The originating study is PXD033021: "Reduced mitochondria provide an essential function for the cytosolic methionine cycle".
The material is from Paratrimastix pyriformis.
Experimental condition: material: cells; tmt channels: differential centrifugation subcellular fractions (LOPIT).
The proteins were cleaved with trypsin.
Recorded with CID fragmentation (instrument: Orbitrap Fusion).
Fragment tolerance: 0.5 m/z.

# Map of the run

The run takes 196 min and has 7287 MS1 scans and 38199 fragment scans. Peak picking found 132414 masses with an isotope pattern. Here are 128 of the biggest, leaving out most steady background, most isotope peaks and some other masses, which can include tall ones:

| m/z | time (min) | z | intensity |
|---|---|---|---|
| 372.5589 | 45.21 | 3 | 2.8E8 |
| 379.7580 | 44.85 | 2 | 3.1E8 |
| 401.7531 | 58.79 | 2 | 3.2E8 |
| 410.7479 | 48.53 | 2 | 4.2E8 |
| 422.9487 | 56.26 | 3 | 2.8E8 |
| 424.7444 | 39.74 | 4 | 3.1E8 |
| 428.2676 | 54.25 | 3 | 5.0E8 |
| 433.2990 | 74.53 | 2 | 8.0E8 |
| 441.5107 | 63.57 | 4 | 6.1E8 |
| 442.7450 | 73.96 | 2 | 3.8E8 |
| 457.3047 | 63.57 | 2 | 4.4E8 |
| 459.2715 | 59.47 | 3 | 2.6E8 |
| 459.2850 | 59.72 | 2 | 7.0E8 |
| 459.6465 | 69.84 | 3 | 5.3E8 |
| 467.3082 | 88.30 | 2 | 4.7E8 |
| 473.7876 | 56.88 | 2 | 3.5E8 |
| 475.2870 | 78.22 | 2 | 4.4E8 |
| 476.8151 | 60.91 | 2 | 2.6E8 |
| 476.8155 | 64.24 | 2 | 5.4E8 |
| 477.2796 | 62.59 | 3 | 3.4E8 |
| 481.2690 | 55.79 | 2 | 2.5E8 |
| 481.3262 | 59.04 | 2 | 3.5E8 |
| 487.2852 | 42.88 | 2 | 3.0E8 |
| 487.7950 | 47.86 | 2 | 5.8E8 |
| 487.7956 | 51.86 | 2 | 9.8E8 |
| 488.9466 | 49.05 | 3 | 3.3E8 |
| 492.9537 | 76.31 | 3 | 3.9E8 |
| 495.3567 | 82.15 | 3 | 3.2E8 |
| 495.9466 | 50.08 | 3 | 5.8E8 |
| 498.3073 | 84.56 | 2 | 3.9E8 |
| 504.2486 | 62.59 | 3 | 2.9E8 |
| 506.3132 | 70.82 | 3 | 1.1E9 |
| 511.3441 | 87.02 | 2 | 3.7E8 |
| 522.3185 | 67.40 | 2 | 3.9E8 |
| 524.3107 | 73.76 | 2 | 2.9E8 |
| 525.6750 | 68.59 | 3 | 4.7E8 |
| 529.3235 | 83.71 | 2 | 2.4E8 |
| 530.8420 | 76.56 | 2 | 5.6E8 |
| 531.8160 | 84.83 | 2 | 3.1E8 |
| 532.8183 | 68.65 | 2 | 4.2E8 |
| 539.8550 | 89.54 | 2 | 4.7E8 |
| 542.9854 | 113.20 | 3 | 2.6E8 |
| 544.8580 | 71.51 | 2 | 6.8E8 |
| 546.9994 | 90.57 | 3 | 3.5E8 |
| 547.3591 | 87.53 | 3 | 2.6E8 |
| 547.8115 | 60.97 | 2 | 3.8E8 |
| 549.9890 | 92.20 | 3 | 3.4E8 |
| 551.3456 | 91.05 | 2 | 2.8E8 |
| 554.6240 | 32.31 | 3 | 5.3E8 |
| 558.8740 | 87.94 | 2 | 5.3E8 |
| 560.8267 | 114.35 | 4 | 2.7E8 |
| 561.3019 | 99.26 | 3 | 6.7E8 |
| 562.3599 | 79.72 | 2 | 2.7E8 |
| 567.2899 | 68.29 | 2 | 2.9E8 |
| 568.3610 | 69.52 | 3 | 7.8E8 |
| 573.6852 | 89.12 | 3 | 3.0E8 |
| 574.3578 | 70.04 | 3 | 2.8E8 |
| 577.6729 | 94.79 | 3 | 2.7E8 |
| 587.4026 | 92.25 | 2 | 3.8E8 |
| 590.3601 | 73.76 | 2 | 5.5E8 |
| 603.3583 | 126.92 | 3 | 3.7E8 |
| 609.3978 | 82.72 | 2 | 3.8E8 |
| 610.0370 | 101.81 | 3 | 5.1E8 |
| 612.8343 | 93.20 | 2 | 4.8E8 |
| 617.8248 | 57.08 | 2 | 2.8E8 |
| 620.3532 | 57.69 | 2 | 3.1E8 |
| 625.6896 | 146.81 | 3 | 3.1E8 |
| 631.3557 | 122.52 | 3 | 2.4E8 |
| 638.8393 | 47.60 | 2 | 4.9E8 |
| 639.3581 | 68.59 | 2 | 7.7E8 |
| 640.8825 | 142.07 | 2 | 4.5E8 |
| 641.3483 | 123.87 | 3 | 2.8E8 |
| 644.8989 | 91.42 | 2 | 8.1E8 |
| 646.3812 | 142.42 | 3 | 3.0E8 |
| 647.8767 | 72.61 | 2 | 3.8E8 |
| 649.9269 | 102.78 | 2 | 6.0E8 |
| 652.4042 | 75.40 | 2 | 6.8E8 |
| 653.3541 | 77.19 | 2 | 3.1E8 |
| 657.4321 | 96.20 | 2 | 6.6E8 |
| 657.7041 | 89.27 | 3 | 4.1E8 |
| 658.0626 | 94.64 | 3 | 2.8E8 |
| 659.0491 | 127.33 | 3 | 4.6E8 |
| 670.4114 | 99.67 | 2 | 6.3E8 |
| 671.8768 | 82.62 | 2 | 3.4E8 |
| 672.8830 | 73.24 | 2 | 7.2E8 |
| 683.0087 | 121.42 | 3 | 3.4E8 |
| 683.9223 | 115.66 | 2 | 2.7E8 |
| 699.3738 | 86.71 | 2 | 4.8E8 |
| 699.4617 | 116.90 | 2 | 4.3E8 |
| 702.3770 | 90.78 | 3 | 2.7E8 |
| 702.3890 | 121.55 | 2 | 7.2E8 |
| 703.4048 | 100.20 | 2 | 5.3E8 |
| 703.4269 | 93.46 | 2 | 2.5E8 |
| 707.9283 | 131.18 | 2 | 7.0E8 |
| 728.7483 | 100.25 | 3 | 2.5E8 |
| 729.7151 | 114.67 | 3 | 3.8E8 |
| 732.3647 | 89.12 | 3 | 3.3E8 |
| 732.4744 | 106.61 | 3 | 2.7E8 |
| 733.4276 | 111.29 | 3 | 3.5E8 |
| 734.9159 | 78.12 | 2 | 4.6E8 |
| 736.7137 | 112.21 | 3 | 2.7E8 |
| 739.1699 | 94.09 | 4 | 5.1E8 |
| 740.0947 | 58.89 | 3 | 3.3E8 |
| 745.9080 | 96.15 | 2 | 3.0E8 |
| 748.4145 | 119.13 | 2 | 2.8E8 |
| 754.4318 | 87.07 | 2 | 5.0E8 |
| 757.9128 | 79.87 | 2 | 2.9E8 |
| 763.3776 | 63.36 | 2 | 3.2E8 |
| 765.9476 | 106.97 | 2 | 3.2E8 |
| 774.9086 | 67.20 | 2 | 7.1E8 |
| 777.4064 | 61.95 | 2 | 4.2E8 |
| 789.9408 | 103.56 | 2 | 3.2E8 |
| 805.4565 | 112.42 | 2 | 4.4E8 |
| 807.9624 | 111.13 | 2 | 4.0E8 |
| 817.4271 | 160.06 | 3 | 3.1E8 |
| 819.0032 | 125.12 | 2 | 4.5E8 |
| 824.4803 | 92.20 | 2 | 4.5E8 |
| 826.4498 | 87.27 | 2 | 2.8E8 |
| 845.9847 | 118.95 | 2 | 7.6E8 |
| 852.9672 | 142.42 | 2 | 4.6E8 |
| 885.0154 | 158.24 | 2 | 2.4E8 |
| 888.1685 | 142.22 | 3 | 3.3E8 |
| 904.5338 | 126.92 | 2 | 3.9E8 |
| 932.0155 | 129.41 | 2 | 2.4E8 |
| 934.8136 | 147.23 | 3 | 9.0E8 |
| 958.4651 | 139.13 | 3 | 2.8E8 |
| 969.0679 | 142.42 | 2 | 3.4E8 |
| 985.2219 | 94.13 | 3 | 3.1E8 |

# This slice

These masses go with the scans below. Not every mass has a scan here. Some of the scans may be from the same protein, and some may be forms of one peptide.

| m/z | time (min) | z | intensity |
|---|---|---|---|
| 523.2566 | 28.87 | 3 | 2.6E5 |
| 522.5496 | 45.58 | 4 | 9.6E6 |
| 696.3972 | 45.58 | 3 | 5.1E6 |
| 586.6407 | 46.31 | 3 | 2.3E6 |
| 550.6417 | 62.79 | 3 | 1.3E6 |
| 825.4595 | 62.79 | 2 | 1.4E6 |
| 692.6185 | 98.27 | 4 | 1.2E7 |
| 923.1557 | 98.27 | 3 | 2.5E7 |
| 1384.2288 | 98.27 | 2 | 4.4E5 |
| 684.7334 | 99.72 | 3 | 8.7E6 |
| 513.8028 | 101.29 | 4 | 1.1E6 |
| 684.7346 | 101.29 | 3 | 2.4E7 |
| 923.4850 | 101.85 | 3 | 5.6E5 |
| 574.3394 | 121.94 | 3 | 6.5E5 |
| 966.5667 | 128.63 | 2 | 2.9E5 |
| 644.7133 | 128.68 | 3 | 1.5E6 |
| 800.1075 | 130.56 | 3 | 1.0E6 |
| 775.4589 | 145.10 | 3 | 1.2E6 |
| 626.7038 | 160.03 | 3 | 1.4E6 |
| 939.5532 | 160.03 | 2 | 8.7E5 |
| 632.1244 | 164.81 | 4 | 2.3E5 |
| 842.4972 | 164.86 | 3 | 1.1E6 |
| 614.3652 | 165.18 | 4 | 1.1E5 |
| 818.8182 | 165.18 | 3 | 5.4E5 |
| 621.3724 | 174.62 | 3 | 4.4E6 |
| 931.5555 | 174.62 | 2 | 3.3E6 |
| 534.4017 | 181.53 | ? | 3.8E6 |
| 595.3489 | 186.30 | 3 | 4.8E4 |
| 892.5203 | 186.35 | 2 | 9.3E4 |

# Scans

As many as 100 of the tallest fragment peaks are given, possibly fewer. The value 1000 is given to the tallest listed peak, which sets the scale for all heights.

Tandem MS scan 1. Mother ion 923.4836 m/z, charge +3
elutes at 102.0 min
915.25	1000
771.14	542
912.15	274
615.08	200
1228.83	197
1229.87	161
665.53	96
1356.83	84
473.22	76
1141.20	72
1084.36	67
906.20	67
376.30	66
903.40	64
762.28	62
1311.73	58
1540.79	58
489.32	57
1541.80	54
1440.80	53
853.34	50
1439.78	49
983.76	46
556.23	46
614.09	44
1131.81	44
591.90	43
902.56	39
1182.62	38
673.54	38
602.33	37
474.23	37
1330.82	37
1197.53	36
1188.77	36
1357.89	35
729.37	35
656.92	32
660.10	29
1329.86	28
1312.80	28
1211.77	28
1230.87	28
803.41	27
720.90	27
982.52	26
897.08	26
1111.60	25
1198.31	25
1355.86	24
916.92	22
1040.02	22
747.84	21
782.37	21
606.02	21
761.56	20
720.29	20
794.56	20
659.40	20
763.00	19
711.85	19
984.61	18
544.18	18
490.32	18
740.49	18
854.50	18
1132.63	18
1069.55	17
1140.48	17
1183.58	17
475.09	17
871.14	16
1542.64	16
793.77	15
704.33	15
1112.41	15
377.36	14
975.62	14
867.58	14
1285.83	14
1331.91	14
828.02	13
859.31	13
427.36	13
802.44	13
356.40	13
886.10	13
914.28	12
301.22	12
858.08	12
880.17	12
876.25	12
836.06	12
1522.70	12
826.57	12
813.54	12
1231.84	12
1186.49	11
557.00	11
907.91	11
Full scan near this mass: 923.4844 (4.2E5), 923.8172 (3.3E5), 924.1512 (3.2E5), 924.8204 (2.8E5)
Leading candidate: [+229.1629]-APTDPAAEEAEQTPNNTQ[+0.9840]ALLK[+229.1629] 0.80 / [+229.1629]-APTDPAAEEAEQTPNN[+0.9840]TQALLK[+229.1629] 0.10
From: E3 ubiquitin-protein ligase HERC2 (PAPYR_6903, A0ABQ8UH86)
Annotated peaks, assuming the first:
* 376.30 = y1
* 377.36 = y1 isotope
* 489.32 = y2
* 490.32 = y2 isotope
* 602.33 = y3
* 615.08 = y9^2
* 665.53 = y10^2
* 673.54 = y4
* 729.37 = y11^2
* 771.14 = b13^2
* 782.37 = b6
* 853.34 = b7
* 854.50 = b7 isotope
* 982.52 = b8
* 1111.60 = b9
* 1112.41 = b9 isotope
* 1182.62 = b10
* 1183.58 = b10 isotope
* 1211.77 = y9-NH3
* 1228.83 = y9
* 1229.87 = y9 isotope
* 1329.86 = y10
* 1540.79 = b13
* 1541.80 = b13 isotope

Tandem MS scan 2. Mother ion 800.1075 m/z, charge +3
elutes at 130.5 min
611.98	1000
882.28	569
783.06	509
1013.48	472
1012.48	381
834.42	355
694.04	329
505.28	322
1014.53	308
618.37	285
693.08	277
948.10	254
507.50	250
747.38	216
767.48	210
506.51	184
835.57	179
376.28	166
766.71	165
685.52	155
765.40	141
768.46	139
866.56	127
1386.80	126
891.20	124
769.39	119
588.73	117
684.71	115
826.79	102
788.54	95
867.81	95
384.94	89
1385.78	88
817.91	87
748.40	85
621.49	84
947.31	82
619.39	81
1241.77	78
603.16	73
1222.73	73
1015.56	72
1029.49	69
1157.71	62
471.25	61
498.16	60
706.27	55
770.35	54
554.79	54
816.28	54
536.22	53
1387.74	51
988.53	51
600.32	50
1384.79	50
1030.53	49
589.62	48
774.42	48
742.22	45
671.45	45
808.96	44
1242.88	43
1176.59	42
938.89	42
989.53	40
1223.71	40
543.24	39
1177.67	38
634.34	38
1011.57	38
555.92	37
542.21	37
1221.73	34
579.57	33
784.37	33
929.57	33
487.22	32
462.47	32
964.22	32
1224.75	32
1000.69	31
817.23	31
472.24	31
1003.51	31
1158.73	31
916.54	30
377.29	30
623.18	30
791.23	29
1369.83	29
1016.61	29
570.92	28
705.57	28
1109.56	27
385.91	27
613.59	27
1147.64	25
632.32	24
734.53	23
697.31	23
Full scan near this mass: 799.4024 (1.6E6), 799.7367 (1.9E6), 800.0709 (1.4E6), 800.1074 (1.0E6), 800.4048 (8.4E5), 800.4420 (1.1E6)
Leading candidate: [+229.1629]-QFEISPGPGVQYTFIEK[+229.1629] 0.99
From: E3 ubiquitin-protein ligase HERC2 (PAPYR_6903, A0ABQ8UH86)
Annotated peaks:
* 376.28 = y1
* 377.29 = y1 isotope
* 505.28 = y2 or b2
* 543.24 = b8^2
* 600.32 = y3-H2O
* 618.37 = y3
* 619.39 = y3 isotope
* 621.49 = b10^2
* 634.34 = b3
* 685.52 = b11^2
* 734.53 = y11^2
* 747.38 = b4
* 765.40 = y4
* 766.71 = b12^2
* 783.06 = y12^2
* 826.79 = y13^2
* 834.42 = b5
* 835.57 = b5 isotope
* 866.56 = y5
* 891.20 = b14^2
* 947.31 = y15^2 or b15^2
* 988.53 = b7
* 989.53 = b7 isotope
* 1011.57 = y6-H2O
* 1012.48 = b16^2 or y6-NH3
* 1029.49 = y6
* 1030.53 = y6 isotope
* 1157.71 = y7
* 1158.73 = y7 isotope
* 1241.77 = b10
* 1242.88 = b10 isotope
* 1369.83 = b11

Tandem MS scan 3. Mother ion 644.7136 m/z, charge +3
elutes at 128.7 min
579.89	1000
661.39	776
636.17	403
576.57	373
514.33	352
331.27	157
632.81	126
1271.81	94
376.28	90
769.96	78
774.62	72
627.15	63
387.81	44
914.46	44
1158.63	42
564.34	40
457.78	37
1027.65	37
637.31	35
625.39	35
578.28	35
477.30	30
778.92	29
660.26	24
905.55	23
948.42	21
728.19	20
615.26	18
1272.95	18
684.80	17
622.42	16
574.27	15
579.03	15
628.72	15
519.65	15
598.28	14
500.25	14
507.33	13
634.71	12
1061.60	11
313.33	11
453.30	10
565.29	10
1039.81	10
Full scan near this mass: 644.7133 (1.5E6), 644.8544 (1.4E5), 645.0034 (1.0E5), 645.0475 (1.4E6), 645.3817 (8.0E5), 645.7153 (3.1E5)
Leading candidate: [+229.1629]-LSGQIADIMLPSTK[+229.1629] 0.99
From: E3 ubiquitin-protein ligase HERC2 (PAPYR_6903, A0ABQ8UH86)
Annotated peaks:
* 331.27 = y4^2
* 376.28 = y1
* 387.81 = y5^2
* 457.78 = b7^2
* 477.30 = y2
* 514.33 = b8^2
* 564.34 = y3
* 565.29 = y3 isotope
* 579.89 = b9^2
* 636.17 = b10^2
* 661.39 = y4
* 769.96 = b13-H2O^2
* 774.62 = y5
* 778.92 = b13^2
* 905.55 = y6
* 914.46 = b7
* 1027.65 = b8
* 1158.63 = b9
* 1271.81 = b10
* 1272.95 = b10 isotope

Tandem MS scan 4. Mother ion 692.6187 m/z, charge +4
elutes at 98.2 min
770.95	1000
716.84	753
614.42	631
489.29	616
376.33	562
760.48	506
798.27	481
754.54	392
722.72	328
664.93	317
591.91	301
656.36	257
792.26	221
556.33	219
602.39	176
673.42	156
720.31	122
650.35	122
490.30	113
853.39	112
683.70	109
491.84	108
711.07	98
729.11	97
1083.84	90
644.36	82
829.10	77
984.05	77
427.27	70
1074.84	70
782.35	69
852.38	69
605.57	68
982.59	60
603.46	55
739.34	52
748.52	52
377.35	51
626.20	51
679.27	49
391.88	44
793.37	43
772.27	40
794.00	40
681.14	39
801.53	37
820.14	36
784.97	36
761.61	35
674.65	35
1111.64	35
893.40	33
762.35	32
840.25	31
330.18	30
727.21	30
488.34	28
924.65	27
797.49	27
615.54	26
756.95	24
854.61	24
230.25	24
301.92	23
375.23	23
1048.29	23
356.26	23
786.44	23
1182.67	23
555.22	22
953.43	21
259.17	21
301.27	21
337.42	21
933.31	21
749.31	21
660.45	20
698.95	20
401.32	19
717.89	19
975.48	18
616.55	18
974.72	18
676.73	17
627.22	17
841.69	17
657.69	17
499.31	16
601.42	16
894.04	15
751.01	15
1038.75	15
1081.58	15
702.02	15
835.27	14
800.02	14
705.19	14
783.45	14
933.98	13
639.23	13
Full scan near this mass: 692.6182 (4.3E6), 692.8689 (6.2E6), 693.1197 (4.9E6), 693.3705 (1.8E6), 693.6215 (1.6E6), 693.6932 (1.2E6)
Leading candidate: [+229.1629]-APTDPAAEEAEQTPNNTQALLK[+229.1629] 0.99
From: E3 ubiquitin-protein ligase HERC2 (PAPYR_6903, A0ABQ8UH86)
Annotated peaks:
* 301.27 = b1
* 376.33 = y1
* 377.35 = y1 isotope
* 489.29 = y2
* 490.30 = y2 isotope
* 491.84 = b8^2
* 556.33 = b9^2
* 591.91 = b10^2
* 602.39 = y3
* 603.46 = y3 isotope
* 614.42 = b4 or y9^2
* 656.36 = b11^2 or y4-NH3
* 664.93 = y10^2
* 673.42 = y4
* 729.11 = y11^2
* 770.95 = b13^2
* 782.35 = b6
* 801.53 = y5
* 829.10 = y13^2
* 853.39 = b7
* 893.40 = y14^2
* 982.59 = b8
* 1083.84 = b19^2
* 1182.67 = b10

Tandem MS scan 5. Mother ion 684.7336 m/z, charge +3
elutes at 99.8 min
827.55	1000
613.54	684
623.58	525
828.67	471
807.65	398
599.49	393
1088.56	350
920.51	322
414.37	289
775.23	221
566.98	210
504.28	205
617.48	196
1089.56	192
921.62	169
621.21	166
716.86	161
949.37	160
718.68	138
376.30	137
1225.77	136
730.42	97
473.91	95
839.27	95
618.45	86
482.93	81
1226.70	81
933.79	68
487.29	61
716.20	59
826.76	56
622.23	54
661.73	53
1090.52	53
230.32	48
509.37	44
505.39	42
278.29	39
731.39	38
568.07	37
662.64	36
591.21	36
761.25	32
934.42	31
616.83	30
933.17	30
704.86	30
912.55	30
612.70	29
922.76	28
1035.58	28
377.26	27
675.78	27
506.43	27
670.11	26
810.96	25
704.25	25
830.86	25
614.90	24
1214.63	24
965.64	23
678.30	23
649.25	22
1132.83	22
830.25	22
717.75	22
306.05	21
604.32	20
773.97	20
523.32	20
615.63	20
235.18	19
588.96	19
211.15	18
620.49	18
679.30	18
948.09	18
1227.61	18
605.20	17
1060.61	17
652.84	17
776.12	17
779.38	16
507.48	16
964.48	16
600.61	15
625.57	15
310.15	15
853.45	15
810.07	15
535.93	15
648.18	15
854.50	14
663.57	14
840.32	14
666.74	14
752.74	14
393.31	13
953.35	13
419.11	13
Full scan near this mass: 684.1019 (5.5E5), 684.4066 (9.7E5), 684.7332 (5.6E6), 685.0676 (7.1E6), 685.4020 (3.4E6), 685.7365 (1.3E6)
Leading candidate: [+229.1629]-YIN[+0.9840]GELPAHPLIQK[+229.1629] 0.98
From: E3 ubiquitin-protein ligase HERC2 (PAPYR_6903, A0ABQ8UH86)
Annotated peaks:
* 376.30 = y1
* 377.26 = y1 isotope
* 414.37 = y5^2
* 482.93 = y6^2
* 487.29 = y2-NH3
* 504.28 = y2
* 505.39 = y2 isotope
* 566.98 = y8^2
* 599.49 = y3-H2O
* 600.61 = y3-H2O isotope
* 613.54 = b9^2
* 617.48 = y3
* 618.45 = y3 isotope
* 621.21 = b3
* 622.23 = b3 isotope
* 623.58 = y9^2
* 678.30 = b4
* 716.86 = y11^2
* 718.68 = b11^2
* 730.42 = y4
* 731.39 = y4 isotope
* 773.97 = y12^2
* 775.23 = b12^2
* 807.65 = b5
* 827.55 = y5
* 828.67 = y5 isotope
* 839.27 = b13^2
* 920.51 = b6
* 921.62 = b6 isotope
* 1035.58 = y7
* 1088.56 = b8
* 1089.56 = b8 isotope
* 1132.83 = y8
* 1225.77 = b9
* 1226.70 = b9 isotope

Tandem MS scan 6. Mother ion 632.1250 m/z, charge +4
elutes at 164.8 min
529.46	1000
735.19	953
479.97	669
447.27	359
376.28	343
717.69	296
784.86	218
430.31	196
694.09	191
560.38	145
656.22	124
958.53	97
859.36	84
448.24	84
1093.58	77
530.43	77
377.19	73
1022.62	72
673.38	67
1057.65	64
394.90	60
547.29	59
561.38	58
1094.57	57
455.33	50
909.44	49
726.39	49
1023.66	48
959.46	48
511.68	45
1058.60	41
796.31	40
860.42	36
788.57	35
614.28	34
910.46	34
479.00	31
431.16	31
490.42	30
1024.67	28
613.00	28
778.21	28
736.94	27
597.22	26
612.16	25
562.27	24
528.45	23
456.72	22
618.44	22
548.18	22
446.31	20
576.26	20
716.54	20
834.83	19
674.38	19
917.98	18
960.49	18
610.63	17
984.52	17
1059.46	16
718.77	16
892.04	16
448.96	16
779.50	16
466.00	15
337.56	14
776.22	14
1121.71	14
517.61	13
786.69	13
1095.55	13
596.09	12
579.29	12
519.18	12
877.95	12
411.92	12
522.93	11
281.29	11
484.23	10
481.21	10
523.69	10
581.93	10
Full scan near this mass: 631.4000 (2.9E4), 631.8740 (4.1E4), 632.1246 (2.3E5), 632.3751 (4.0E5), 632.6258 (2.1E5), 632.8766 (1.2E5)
Leading candidate: [+229.1629]-AFAGPDAVVPAQDLATVLLAK[+229.1629] 0.99
From: E3 ubiquitin-protein ligase HERC2 (PAPYR_6903, A0ABQ8UH86)
Annotated peaks:
* 376.28 = y1
* 377.19 = y1 isotope
* 447.27 = y2
* 479.97 = b8^2
* 529.46 = y8^2 or b9^2
* 560.38 = y3
* 561.38 = y3 isotope
* 576.26 = b4
* 735.19 = y12^2 or b13^2
* 784.86 = y13^2
* 859.36 = b7
* 860.42 = b7 isotope
* 958.53 = b8
* 959.46 = b8 isotope

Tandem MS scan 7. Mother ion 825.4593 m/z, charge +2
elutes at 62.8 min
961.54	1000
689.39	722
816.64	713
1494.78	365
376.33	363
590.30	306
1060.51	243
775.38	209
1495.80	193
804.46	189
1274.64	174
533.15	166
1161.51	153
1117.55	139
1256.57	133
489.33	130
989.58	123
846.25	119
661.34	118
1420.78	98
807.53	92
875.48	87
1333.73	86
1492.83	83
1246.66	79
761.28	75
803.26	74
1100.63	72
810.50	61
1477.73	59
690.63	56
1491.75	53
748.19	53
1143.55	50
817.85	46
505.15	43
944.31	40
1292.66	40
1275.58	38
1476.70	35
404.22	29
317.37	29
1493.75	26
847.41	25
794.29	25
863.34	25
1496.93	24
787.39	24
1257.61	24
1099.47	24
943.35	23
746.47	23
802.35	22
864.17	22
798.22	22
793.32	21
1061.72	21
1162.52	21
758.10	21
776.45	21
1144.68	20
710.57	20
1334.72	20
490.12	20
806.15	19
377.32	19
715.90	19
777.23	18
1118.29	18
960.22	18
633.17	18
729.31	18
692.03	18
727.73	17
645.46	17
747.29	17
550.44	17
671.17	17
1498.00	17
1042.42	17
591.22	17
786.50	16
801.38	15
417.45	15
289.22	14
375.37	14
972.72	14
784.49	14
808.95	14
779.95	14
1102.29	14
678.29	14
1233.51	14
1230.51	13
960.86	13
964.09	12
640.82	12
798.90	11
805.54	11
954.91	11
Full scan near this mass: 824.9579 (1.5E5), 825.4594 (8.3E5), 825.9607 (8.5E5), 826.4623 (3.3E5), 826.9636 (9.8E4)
Leading candidate: [+229.1629]-SSEQNADVTIK[+229.1629] 0.99
From: E3 ubiquitin-protein ligase HERC2 (PAPYR_6903, A0ABQ8UH86)
Annotated peaks:
* 376.33 = y1
* 377.32 = y1 isotope
* 404.22 = b2
* 489.33 = y2
* 533.15 = b3
* 590.30 = y3
* 591.22 = y3 isotope
* 661.34 = b4
* 689.39 = y4
* 775.38 = b5
* 776.45 = b5 isotope
* 787.39 = y5-NH3
* 804.46 = y5
* 805.54 = y5 isotope
* 816.64 = parent-H2O^2
* 846.25 = b6
* 847.41 = b6 isotope
* 875.48 = y6
* 943.35 = b7-H2O
* 944.31 = b7-NH3
* 961.54 = b7
* 989.58 = y7
* 1060.51 = b8
* 1100.63 = y8-NH3
* 1117.55 = y8
* 1143.55 = b9-H2O
* 1144.68 = b9-H2O isotope
* 1161.51 = b9
* 1162.52 = b9 isotope
* 1256.57 = b10-H2O
* 1274.64 = b10
* 1275.58 = b10 isotope
* 1333.73 = y10
* 1334.72 = y10 isotope

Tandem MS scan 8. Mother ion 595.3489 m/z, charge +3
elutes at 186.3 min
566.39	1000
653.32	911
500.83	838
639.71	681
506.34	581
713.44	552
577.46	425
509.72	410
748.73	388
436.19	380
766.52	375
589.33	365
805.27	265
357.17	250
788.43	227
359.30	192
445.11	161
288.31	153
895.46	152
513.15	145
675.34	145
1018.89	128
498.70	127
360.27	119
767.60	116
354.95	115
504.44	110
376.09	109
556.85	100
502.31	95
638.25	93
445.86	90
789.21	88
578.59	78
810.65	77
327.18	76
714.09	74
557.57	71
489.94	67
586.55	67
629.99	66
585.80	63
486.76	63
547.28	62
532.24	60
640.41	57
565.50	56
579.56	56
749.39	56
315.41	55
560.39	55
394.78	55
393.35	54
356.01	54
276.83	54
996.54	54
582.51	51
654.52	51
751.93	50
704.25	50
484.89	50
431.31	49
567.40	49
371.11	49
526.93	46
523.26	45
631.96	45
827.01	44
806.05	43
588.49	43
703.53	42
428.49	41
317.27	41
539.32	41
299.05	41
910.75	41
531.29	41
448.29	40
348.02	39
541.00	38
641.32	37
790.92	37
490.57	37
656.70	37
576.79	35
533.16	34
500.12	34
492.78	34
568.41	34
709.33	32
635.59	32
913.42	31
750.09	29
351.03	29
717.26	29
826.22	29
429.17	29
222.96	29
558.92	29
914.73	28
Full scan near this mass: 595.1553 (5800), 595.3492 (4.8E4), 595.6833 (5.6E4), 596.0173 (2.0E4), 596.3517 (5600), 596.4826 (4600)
Leading candidate: [+229.1629]-LFGQLTELFFAIR 0.99
From: E3 ubiquitin-protein ligase HERC2 (PAPYR_6903, A0ABQ8UH86)
Annotated peaks:
* 288.31 = y2
* 359.30 = y3
* 445.11 = b6^2
* 498.70 = y8^2
* 500.83 = b7-H2O^2
* 506.34 = y4
* 509.72 = b7^2
* 547.28 = b3
* 566.39 = b8^2
* 589.33 = parent-H2O^3
* 639.71 = b9^2
* 653.32 = y5
* 675.34 = b4
* 713.44 = b10^2
* 748.73 = b11^2
* 766.52 = y6
* 767.60 = y6 isotope
* 788.43 = b5
* 895.46 = y7
* 996.54 = y8

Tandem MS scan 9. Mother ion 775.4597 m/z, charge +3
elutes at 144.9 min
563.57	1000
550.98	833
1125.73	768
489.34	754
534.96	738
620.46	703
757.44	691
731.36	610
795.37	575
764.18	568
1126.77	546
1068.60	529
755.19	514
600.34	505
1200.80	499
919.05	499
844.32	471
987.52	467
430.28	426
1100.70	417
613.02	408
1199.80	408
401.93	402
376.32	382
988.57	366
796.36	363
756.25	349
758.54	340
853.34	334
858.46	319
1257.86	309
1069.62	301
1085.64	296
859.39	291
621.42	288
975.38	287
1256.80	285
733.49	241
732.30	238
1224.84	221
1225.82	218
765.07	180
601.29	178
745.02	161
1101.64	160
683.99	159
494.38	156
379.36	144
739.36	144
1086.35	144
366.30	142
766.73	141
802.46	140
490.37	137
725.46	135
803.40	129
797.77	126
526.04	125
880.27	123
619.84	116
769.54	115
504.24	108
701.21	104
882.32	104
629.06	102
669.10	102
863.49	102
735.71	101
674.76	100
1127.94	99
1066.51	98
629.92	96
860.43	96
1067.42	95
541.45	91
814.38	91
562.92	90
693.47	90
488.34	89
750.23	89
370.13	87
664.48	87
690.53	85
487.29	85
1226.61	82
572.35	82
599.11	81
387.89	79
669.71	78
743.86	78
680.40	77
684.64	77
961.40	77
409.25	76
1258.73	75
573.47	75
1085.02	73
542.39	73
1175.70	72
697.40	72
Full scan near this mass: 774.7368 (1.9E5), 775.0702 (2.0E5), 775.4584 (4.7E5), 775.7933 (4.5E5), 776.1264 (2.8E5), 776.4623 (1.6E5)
Leading candidate: [+229.1629]-GSLLMAGQLVGPLTHMLK[+229.1629] 0.99
From: E3 ubiquitin-protein ligase HERC2 (PAPYR_6903, A0ABQ8UH86)
Annotated peaks:
* 376.32 = y1
* 379.36 = y4^2
* 409.25 = y9^3
* 487.29 = b3
* 489.34 = y2
* 490.37 = y2 isotope
* 534.96 = y7^2
* 550.98 = b9^2
* 600.34 = b4 or b10^2
* 613.02 = y9^2
* 620.46 = y3
* 621.42 = y3 isotope
* 629.06 = b11^2
* 669.71 = y10^2
* 680.40 = y17^3
* 731.36 = b5
* 732.30 = b5 isotope
* 733.49 = y11^2
* 739.36 = y4-H2O
* 757.44 = y4
* 758.54 = y4 isotope
* 769.54 = parent-H2O^3
* 797.77 = y13^2
* 802.46 = b6
* 853.34 = b15^2
* 858.46 = y5
* 987.52 = b8
* 988.57 = b8 isotope
* 1068.60 = y7
* 1069.62 = y7 isotope
* 1100.70 = b9
* 1101.64 = b9 isotope
* 1125.73 = y8
* 1126.77 = y8 isotope
* 1199.80 = b10
* 1224.84 = y9
* 1256.80 = b11

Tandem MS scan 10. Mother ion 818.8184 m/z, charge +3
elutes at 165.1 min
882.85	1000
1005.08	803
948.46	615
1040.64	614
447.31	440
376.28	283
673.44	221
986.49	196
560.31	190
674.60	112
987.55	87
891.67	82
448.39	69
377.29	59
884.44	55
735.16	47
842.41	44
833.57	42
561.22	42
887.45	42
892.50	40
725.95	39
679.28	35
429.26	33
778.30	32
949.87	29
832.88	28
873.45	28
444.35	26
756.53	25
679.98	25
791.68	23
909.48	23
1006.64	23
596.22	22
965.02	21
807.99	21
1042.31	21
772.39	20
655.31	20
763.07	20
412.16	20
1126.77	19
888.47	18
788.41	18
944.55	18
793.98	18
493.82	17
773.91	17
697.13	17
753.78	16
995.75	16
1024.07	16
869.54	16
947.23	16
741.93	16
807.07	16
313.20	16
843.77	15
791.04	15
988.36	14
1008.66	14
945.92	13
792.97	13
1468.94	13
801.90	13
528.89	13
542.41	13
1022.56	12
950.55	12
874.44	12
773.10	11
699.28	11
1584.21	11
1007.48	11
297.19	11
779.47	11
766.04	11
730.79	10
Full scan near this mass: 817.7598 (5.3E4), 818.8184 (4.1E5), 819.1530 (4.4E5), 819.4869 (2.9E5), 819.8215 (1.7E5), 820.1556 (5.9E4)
Relative to scan 6, the neutral mass is about 71.04 Da lighter. Recurring here: that scan's y1, y2 and y3. Shifted by that mass: that scan's b8 to 887.45 (b7 here).
Leading candidate: [+229.1629]-FAGPDAVVPAQDLATVLLAK[+229.1629] 0.99
From: E3 ubiquitin-protein ligase HERC2 (PAPYR_6903, A0ABQ8UH86)
Annotated peaks:
* 376.28 = y1
* 429.26 = y2-H2O
* 447.31 = y2
* 560.31 = y3
* 561.22 = y3 isotope
* 673.44 = y4
* 674.60 = y4 isotope
* 725.95 = y12-H2O^2
* 735.16 = y12^2
* 772.39 = y5
* 791.68 = b14^2
* 832.88 = b15-H2O^2
* 842.41 = b15^2
* 873.45 = y6
* 874.44 = y6 isotope
* 882.85 = b16-H2O^2
* 887.45 = b7
* 888.47 = b7 isotope
* 891.67 = b16^2
* 948.46 = b17^2
* 986.49 = b8
* 987.55 = b8 isotope

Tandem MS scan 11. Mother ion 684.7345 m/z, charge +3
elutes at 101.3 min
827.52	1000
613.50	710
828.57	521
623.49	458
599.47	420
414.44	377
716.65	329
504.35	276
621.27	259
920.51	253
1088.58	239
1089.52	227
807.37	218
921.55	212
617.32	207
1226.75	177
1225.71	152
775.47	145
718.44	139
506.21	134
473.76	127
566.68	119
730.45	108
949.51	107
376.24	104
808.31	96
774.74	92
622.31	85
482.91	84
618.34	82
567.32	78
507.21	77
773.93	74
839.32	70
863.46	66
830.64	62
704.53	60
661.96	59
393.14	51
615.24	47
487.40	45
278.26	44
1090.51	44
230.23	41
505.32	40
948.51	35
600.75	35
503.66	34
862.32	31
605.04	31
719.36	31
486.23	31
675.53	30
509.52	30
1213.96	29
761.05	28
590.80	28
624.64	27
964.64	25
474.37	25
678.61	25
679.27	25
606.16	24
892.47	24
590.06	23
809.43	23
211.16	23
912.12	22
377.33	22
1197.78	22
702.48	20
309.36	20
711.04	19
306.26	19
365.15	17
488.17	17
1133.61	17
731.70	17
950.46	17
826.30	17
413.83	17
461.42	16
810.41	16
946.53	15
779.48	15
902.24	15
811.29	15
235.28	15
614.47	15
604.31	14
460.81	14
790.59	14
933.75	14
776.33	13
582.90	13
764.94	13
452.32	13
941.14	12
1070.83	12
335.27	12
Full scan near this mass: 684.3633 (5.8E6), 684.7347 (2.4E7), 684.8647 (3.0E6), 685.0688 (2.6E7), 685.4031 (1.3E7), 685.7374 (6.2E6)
Same precursor as scan 5, but 2 min later. Recurring here: scan 5's y4, y5, y5^2, y6^2, y8^2, y9^2, y11^2 and y12^2.
Leading candidate: [+229.1629]-YIN[+0.9840]GELPAHPLIQK[+229.1629] 0.98
From: E3 ubiquitin-protein ligase HERC2 (PAPYR_6903, A0ABQ8UH86)
Annotated peaks:
* 376.24 = y1
* 377.33 = y1 isotope
* 393.14 = b1
* 414.44 = y5^2
* 482.91 = y6^2
* 504.35 = y2
* 505.32 = y2 isotope
* 506.21 = b2
* 566.68 = y8^2
* 599.47 = y3-H2O
* 613.50 = b9^2
* 617.32 = y3
* 618.34 = y3 isotope
* 621.27 = b3
* 622.31 = b3 isotope
* 623.49 = y9^2
* 661.96 = b10^2
* 716.65 = y11^2
* 718.44 = b11^2
* 730.45 = y4
* 773.93 = y12^2
* 774.74 = b12^2
* 807.37 = b5
* 808.31 = b5 isotope
* 827.52 = y5
* 828.57 = y5 isotope
* 892.47 = a6
* 920.51 = b6
* 964.64 = y6
* 1088.58 = b8
* 1225.71 = b9

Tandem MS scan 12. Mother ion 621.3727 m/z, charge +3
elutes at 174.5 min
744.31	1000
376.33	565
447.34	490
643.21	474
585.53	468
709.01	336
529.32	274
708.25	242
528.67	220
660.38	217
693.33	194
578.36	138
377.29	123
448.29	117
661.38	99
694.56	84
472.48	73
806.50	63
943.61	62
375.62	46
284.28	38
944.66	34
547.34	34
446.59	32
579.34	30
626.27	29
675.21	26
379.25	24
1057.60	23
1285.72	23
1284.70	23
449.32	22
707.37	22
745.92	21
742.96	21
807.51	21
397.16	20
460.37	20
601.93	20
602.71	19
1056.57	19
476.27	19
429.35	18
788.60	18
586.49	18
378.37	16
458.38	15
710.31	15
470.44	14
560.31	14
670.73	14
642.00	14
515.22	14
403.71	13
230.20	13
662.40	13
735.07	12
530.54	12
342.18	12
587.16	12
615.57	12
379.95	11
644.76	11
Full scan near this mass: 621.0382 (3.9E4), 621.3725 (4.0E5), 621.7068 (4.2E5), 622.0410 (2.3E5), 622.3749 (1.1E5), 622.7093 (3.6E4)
Leading candidate: [+229.1629]-FVALPWLLDMAK[+229.1629] 0.99
From: E3 ubiquitin-protein ligase HERC2 (PAPYR_6903, A0ABQ8UH86)
Annotated peaks:
* 376.33 = y1
* 379.25 = b5^2
* 447.34 = y2
* 472.48 = b6^2
* 528.67 = b7^2
* 547.34 = b3
* 578.36 = y3
* 579.34 = y3 isotope
* 585.53 = b8^2
* 643.21 = b9^2
* 660.38 = b4
* 661.38 = b4 isotope
* 693.33 = y4
* 708.25 = b10^2
* 744.31 = b11^2
* 806.50 = y5
* 807.51 = y5 isotope
* 943.61 = b6
* 944.66 = b6 isotope
* 1284.70 = b9
* 1285.72 = b9 isotope

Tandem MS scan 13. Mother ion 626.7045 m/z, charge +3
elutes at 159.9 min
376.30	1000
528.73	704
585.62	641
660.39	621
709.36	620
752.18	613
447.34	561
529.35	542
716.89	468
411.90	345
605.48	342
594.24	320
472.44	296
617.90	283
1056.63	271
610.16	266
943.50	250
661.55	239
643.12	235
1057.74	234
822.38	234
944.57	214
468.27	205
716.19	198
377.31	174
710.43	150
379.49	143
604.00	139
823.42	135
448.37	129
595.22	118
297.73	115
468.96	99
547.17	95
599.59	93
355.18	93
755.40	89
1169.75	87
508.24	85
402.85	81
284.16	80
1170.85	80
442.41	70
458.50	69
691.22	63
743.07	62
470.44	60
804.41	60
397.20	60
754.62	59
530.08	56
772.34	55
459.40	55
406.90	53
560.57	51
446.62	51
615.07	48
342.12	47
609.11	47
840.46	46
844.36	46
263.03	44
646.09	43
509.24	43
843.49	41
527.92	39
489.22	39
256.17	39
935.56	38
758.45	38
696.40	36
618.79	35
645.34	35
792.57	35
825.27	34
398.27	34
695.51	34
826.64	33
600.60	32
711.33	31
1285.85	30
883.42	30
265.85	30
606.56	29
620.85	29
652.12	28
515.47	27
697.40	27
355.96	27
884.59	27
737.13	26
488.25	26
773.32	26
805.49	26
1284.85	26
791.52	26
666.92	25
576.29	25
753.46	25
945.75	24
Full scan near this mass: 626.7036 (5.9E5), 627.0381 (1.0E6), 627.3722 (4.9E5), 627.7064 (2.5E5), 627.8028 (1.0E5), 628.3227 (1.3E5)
Compared with scan 12, the neutral mass is about 16.00 Da heavier. Shared peaks include scan 12's b6, b6^2, b7^2, b8^2, b9, b9^2, y1 and y2. Moved by the same mass, divided by the ion's charge: scan 12's b11^2 to 752.18, y3 to 594.24, y4 to 709.36, y5 to 822.38.
Leading candidate: [+229.1629]-FVALPWLLDM[+15.9949]AK[+229.1629] 0.99
From: E3 ubiquitin-protein ligase HERC2 (PAPYR_6903, A0ABQ8UH86)
Annotated peaks:
* 297.73 = y3^2
* 355.18 = y4^2
* 376.30 = y1
* 411.90 = y5^2
* 447.34 = y2
* 448.37 = y2 isotope
* 468.27 = y6^2
* 472.44 = b6^2
* 528.73 = b7^2
* 585.62 = b8^2
* 594.24 = y3
* 595.22 = y3 isotope
* 610.16 = y8^2
* 643.12 = b9^2
* 660.39 = b4
* 661.55 = b4 isotope
* 709.36 = y4
* 710.43 = y4 isotope
* 716.89 = b10^2
* 752.18 = b11^2
* 804.41 = y5-H2O
* 822.38 = y5
* 823.42 = y5 isotope
* 935.56 = y6
* 943.50 = b6
* 1056.63 = b7
* 1169.75 = b8
* 1170.85 = b8 isotope
* 1284.85 = b9

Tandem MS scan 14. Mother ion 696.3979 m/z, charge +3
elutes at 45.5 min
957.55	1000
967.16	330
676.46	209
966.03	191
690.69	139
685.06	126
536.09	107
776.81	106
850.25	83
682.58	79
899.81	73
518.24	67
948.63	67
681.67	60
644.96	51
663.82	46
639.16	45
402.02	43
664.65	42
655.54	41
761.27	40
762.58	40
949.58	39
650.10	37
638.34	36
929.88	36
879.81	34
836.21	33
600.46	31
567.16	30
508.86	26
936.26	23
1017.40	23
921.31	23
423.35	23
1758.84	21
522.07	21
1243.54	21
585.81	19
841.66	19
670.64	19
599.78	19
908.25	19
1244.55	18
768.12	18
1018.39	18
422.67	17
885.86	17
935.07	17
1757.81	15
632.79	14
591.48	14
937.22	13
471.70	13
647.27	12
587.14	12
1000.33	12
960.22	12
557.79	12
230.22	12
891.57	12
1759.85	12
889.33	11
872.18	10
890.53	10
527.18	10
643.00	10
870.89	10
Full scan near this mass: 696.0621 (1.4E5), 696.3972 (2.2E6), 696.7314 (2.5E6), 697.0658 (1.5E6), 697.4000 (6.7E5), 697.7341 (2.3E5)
Leading candidate: [+229.1629]-TK[+229.1629]RPEQQPQFVDR 0.99
From: E3 ubiquitin-protein ligase HERC2 (PAPYR_6903, A0ABQ8UH86)
Annotated peaks:
* 536.09 = y4
* 567.16 = b10^3
* 638.34 = b12^3
* 663.82 = b7^2
* 690.69 = parent-H2O^3
* 761.27 = y6
* 776.81 = b9^2
* 850.25 = b10^2
* 889.33 = y7
* 899.81 = b11^2
* 1017.40 = y8
* 1018.39 = y8 isotope
* 1243.54 = y10
* 1244.55 = y10 isotope

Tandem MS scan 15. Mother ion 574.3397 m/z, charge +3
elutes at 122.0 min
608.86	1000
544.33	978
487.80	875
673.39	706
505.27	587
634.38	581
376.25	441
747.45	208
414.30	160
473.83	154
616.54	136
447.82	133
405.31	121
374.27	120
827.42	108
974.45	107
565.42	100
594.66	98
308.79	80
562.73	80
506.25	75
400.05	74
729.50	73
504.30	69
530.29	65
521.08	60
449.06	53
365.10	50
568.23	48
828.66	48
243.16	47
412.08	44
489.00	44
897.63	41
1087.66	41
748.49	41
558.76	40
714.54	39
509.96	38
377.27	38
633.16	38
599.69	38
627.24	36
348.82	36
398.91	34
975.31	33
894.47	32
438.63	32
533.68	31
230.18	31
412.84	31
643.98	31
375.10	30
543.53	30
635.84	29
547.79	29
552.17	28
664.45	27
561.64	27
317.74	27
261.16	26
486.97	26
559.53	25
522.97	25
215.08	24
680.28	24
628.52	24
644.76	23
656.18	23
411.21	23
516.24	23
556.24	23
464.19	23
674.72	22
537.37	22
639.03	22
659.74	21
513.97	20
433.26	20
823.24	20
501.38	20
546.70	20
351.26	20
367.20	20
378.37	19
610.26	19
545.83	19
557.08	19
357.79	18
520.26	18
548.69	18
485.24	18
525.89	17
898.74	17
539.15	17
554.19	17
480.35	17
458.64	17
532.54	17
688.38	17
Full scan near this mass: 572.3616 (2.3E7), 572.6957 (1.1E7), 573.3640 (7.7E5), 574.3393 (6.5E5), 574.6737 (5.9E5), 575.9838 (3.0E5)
Leading candidate: [+229.1629]-HFLSLFLEEK[+229.1629] 0.99
From: E3 ubiquitin-protein ligase HERC2 (PAPYR_6903, A0ABQ8UH86)
Annotated peaks:
* 367.20 = b1
* 374.27 = y4^2
* 376.25 = y1
* 377.27 = y1 isotope
* 405.31 = b5-H2O^2
* 414.30 = b5^2
* 447.82 = y5^2
* 487.80 = b6^2
* 504.30 = y6^2
* 505.27 = y2
* 506.25 = y2 isotope
* 544.33 = b7^2
* 547.79 = y7^2
* 608.86 = b8^2
* 634.38 = y3
* 673.39 = b9^2
* 747.45 = y4
* 748.49 = y4 isotope
* 827.42 = b5
* 894.47 = y5
* 974.45 = b6
* 975.31 = b6 isotope
* 1087.66 = b7

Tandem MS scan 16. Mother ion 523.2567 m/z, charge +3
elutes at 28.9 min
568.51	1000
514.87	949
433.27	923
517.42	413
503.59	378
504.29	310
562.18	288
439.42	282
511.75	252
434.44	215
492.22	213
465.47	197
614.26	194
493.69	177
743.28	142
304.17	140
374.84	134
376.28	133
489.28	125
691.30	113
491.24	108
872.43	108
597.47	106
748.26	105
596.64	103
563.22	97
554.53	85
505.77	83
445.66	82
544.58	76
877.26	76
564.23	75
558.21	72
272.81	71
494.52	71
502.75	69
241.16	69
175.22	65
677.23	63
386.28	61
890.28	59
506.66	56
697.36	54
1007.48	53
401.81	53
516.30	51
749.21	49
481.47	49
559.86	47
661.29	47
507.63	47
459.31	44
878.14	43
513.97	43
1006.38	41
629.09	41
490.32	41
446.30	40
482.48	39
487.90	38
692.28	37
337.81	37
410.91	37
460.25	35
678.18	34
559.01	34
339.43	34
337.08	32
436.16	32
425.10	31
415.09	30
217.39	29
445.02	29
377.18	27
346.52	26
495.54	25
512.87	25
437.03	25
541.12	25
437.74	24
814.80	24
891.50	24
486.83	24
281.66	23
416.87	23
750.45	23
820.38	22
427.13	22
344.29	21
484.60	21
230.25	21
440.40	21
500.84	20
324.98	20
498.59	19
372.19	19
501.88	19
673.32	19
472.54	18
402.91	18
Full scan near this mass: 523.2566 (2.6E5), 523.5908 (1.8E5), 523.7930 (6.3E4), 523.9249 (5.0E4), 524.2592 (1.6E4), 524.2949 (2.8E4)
Leading candidate: SSHDHLAEEEGK[+229.1629] 0.99
From: E3 ubiquitin-protein ligase HERC2 (PAPYR_6903, A0ABQ8UH86)
Annotated peaks:
* 374.84 = b7^2
* 376.28 = y1
* 377.18 = y1 isotope
* 427.13 = b4
* 433.27 = y2
* 434.44 = y2 isotope
* 439.42 = b8^2
* 446.30 = y6^2
* 465.47 = y10^3
* 493.69 = y7-H2O^2
* 502.75 = y7^2
* 503.59 = b9^2
* 517.42 = parent-H2O^3
* 562.18 = y3
* 563.22 = y3 isotope
* 568.51 = b10^2
* 596.64 = b11^2
* 677.23 = b6
* 678.18 = b6 isotope
* 691.30 = y4
* 692.28 = y4 isotope
* 697.36 = y10^2
* 748.26 = b7
* 749.21 = b7 isotope
* 820.38 = y5
* 877.26 = b8
* 878.14 = b8 isotope
* 1006.38 = b9

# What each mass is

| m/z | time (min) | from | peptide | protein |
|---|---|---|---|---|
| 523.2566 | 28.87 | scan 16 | SSHDHLAEEEGK[+229.1629] | E3 ubiquitin-protein ligase HERC2 (A0ABQ8UH86) |
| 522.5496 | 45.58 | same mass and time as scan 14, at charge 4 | [+229.1629]-TK[+229.1629]RPEQQPQFVDR | E3 ubiquitin-protein ligase HERC2 (A0ABQ8UH86) |
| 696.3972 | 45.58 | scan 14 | [+229.1629]-TK[+229.1629]RPEQQPQFVDR | E3 ubiquitin-protein ligase HERC2 (A0ABQ8UH86) |
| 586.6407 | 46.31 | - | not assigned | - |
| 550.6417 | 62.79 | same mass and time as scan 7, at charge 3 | [+229.1629]-SSEQNADVTIK[+229.1629] | E3 ubiquitin-protein ligase HERC2 (A0ABQ8UH86) |
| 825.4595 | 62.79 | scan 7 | [+229.1629]-SSEQNADVTIK[+229.1629] | E3 ubiquitin-protein ligase HERC2 (A0ABQ8UH86) |
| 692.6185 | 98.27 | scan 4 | [+229.1629]-APTDPAAEEAEQTPNNTQALLK[+229.1629] | E3 ubiquitin-protein ligase HERC2 (A0ABQ8UH86) |
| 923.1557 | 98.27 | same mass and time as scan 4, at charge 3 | [+229.1629]-APTDPAAEEAEQTPNNTQALLK[+229.1629] | E3 ubiquitin-protein ligase HERC2 (A0ABQ8UH86) |
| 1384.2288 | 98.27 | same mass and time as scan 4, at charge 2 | [+229.1629]-APTDPAAEEAEQTPNNTQALLK[+229.1629] | E3 ubiquitin-protein ligase HERC2 (A0ABQ8UH86) |
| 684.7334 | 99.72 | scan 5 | [+229.1629]-YIN[+0.9840]GELPAHPLIQK[+229.1629] | E3 ubiquitin-protein ligase HERC2 (A0ABQ8UH86) |
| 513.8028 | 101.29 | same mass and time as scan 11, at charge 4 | [+229.1629]-YIN[+0.9840]GELPAHPLIQK[+229.1629] | E3 ubiquitin-protein ligase HERC2 (A0ABQ8UH86) |
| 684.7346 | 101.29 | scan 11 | [+229.1629]-YIN[+0.9840]GELPAHPLIQK[+229.1629] | E3 ubiquitin-protein ligase HERC2 (A0ABQ8UH86) |
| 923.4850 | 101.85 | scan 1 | [+229.1629]-APTDPAAEEAEQTPNNTQ[+0.9840]ALLK[+229.1629] (site uncertain) | E3 ubiquitin-protein ligase HERC2 (A0ABQ8UH86) |
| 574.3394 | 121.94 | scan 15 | [+229.1629]-HFLSLFLEEK[+229.1629] | E3 ubiquitin-protein ligase HERC2 (A0ABQ8UH86) |
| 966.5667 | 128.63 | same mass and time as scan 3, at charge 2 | [+229.1629]-LSGQIADIMLPSTK[+229.1629] | E3 ubiquitin-protein ligase HERC2 (A0ABQ8UH86) |
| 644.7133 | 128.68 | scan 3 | [+229.1629]-LSGQIADIMLPSTK[+229.1629] | E3 ubiquitin-protein ligase HERC2 (A0ABQ8UH86) |
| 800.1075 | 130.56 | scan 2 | [+229.1629]-QFEISPGPGVQYTFIEK[+229.1629] | E3 ubiquitin-protein ligase HERC2 (A0ABQ8UH86) |
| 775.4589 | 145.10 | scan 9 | [+229.1629]-GSLLMAGQLVGPLTHMLK[+229.1629] | E3 ubiquitin-protein ligase HERC2 (A0ABQ8UH86) |
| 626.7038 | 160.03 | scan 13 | [+229.1629]-FVALPWLLDM[+15.9949]AK[+229.1629] | E3 ubiquitin-protein ligase HERC2 (A0ABQ8UH86) |
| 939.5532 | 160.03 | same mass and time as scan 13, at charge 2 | [+229.1629]-FVALPWLLDM[+15.9949]AK[+229.1629] | E3 ubiquitin-protein ligase HERC2 (A0ABQ8UH86) |
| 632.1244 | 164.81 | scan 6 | [+229.1629]-AFAGPDAVVPAQDLATVLLAK[+229.1629] | E3 ubiquitin-protein ligase HERC2 (A0ABQ8UH86) |
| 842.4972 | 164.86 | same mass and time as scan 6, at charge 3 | [+229.1629]-AFAGPDAVVPAQDLATVLLAK[+229.1629] | E3 ubiquitin-protein ligase HERC2 (A0ABQ8UH86) |
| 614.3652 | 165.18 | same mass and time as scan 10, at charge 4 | [+229.1629]-FAGPDAVVPAQDLATVLLAK[+229.1629] | E3 ubiquitin-protein ligase HERC2 (A0ABQ8UH86) |
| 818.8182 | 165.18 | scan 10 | [+229.1629]-FAGPDAVVPAQDLATVLLAK[+229.1629] | E3 ubiquitin-protein ligase HERC2 (A0ABQ8UH86) |
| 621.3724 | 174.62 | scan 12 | [+229.1629]-FVALPWLLDMAK[+229.1629] | E3 ubiquitin-protein ligase HERC2 (A0ABQ8UH86) |
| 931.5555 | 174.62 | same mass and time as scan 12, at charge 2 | [+229.1629]-FVALPWLLDMAK[+229.1629] | E3 ubiquitin-protein ligase HERC2 (A0ABQ8UH86) |
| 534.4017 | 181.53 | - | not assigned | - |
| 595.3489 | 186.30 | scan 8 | [+229.1629]-LFGQLTELFFAIR | E3 ubiquitin-protein ligase HERC2 (A0ABQ8UH86) |
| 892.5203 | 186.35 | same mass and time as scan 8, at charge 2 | [+229.1629]-LFGQLTELFFAIR | E3 ubiquitin-protein ligase HERC2 (A0ABQ8UH86) |

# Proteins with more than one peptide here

- Scans 1, 2, 3, 4, 5, 6, 7, 8, 9, 10, 11, 12, 13, 14, 15 and 16: 13 peptides of E3 ubiquitin-protein ligase HERC2 (PAPYR_6903, A0ABQ8UH86). These scans cover residues 21-31, 55-83, 147-167, 208-220, 276-289, 363-376, 463-494, 550-562, 588-605 and 742-753 of its 4214 residues.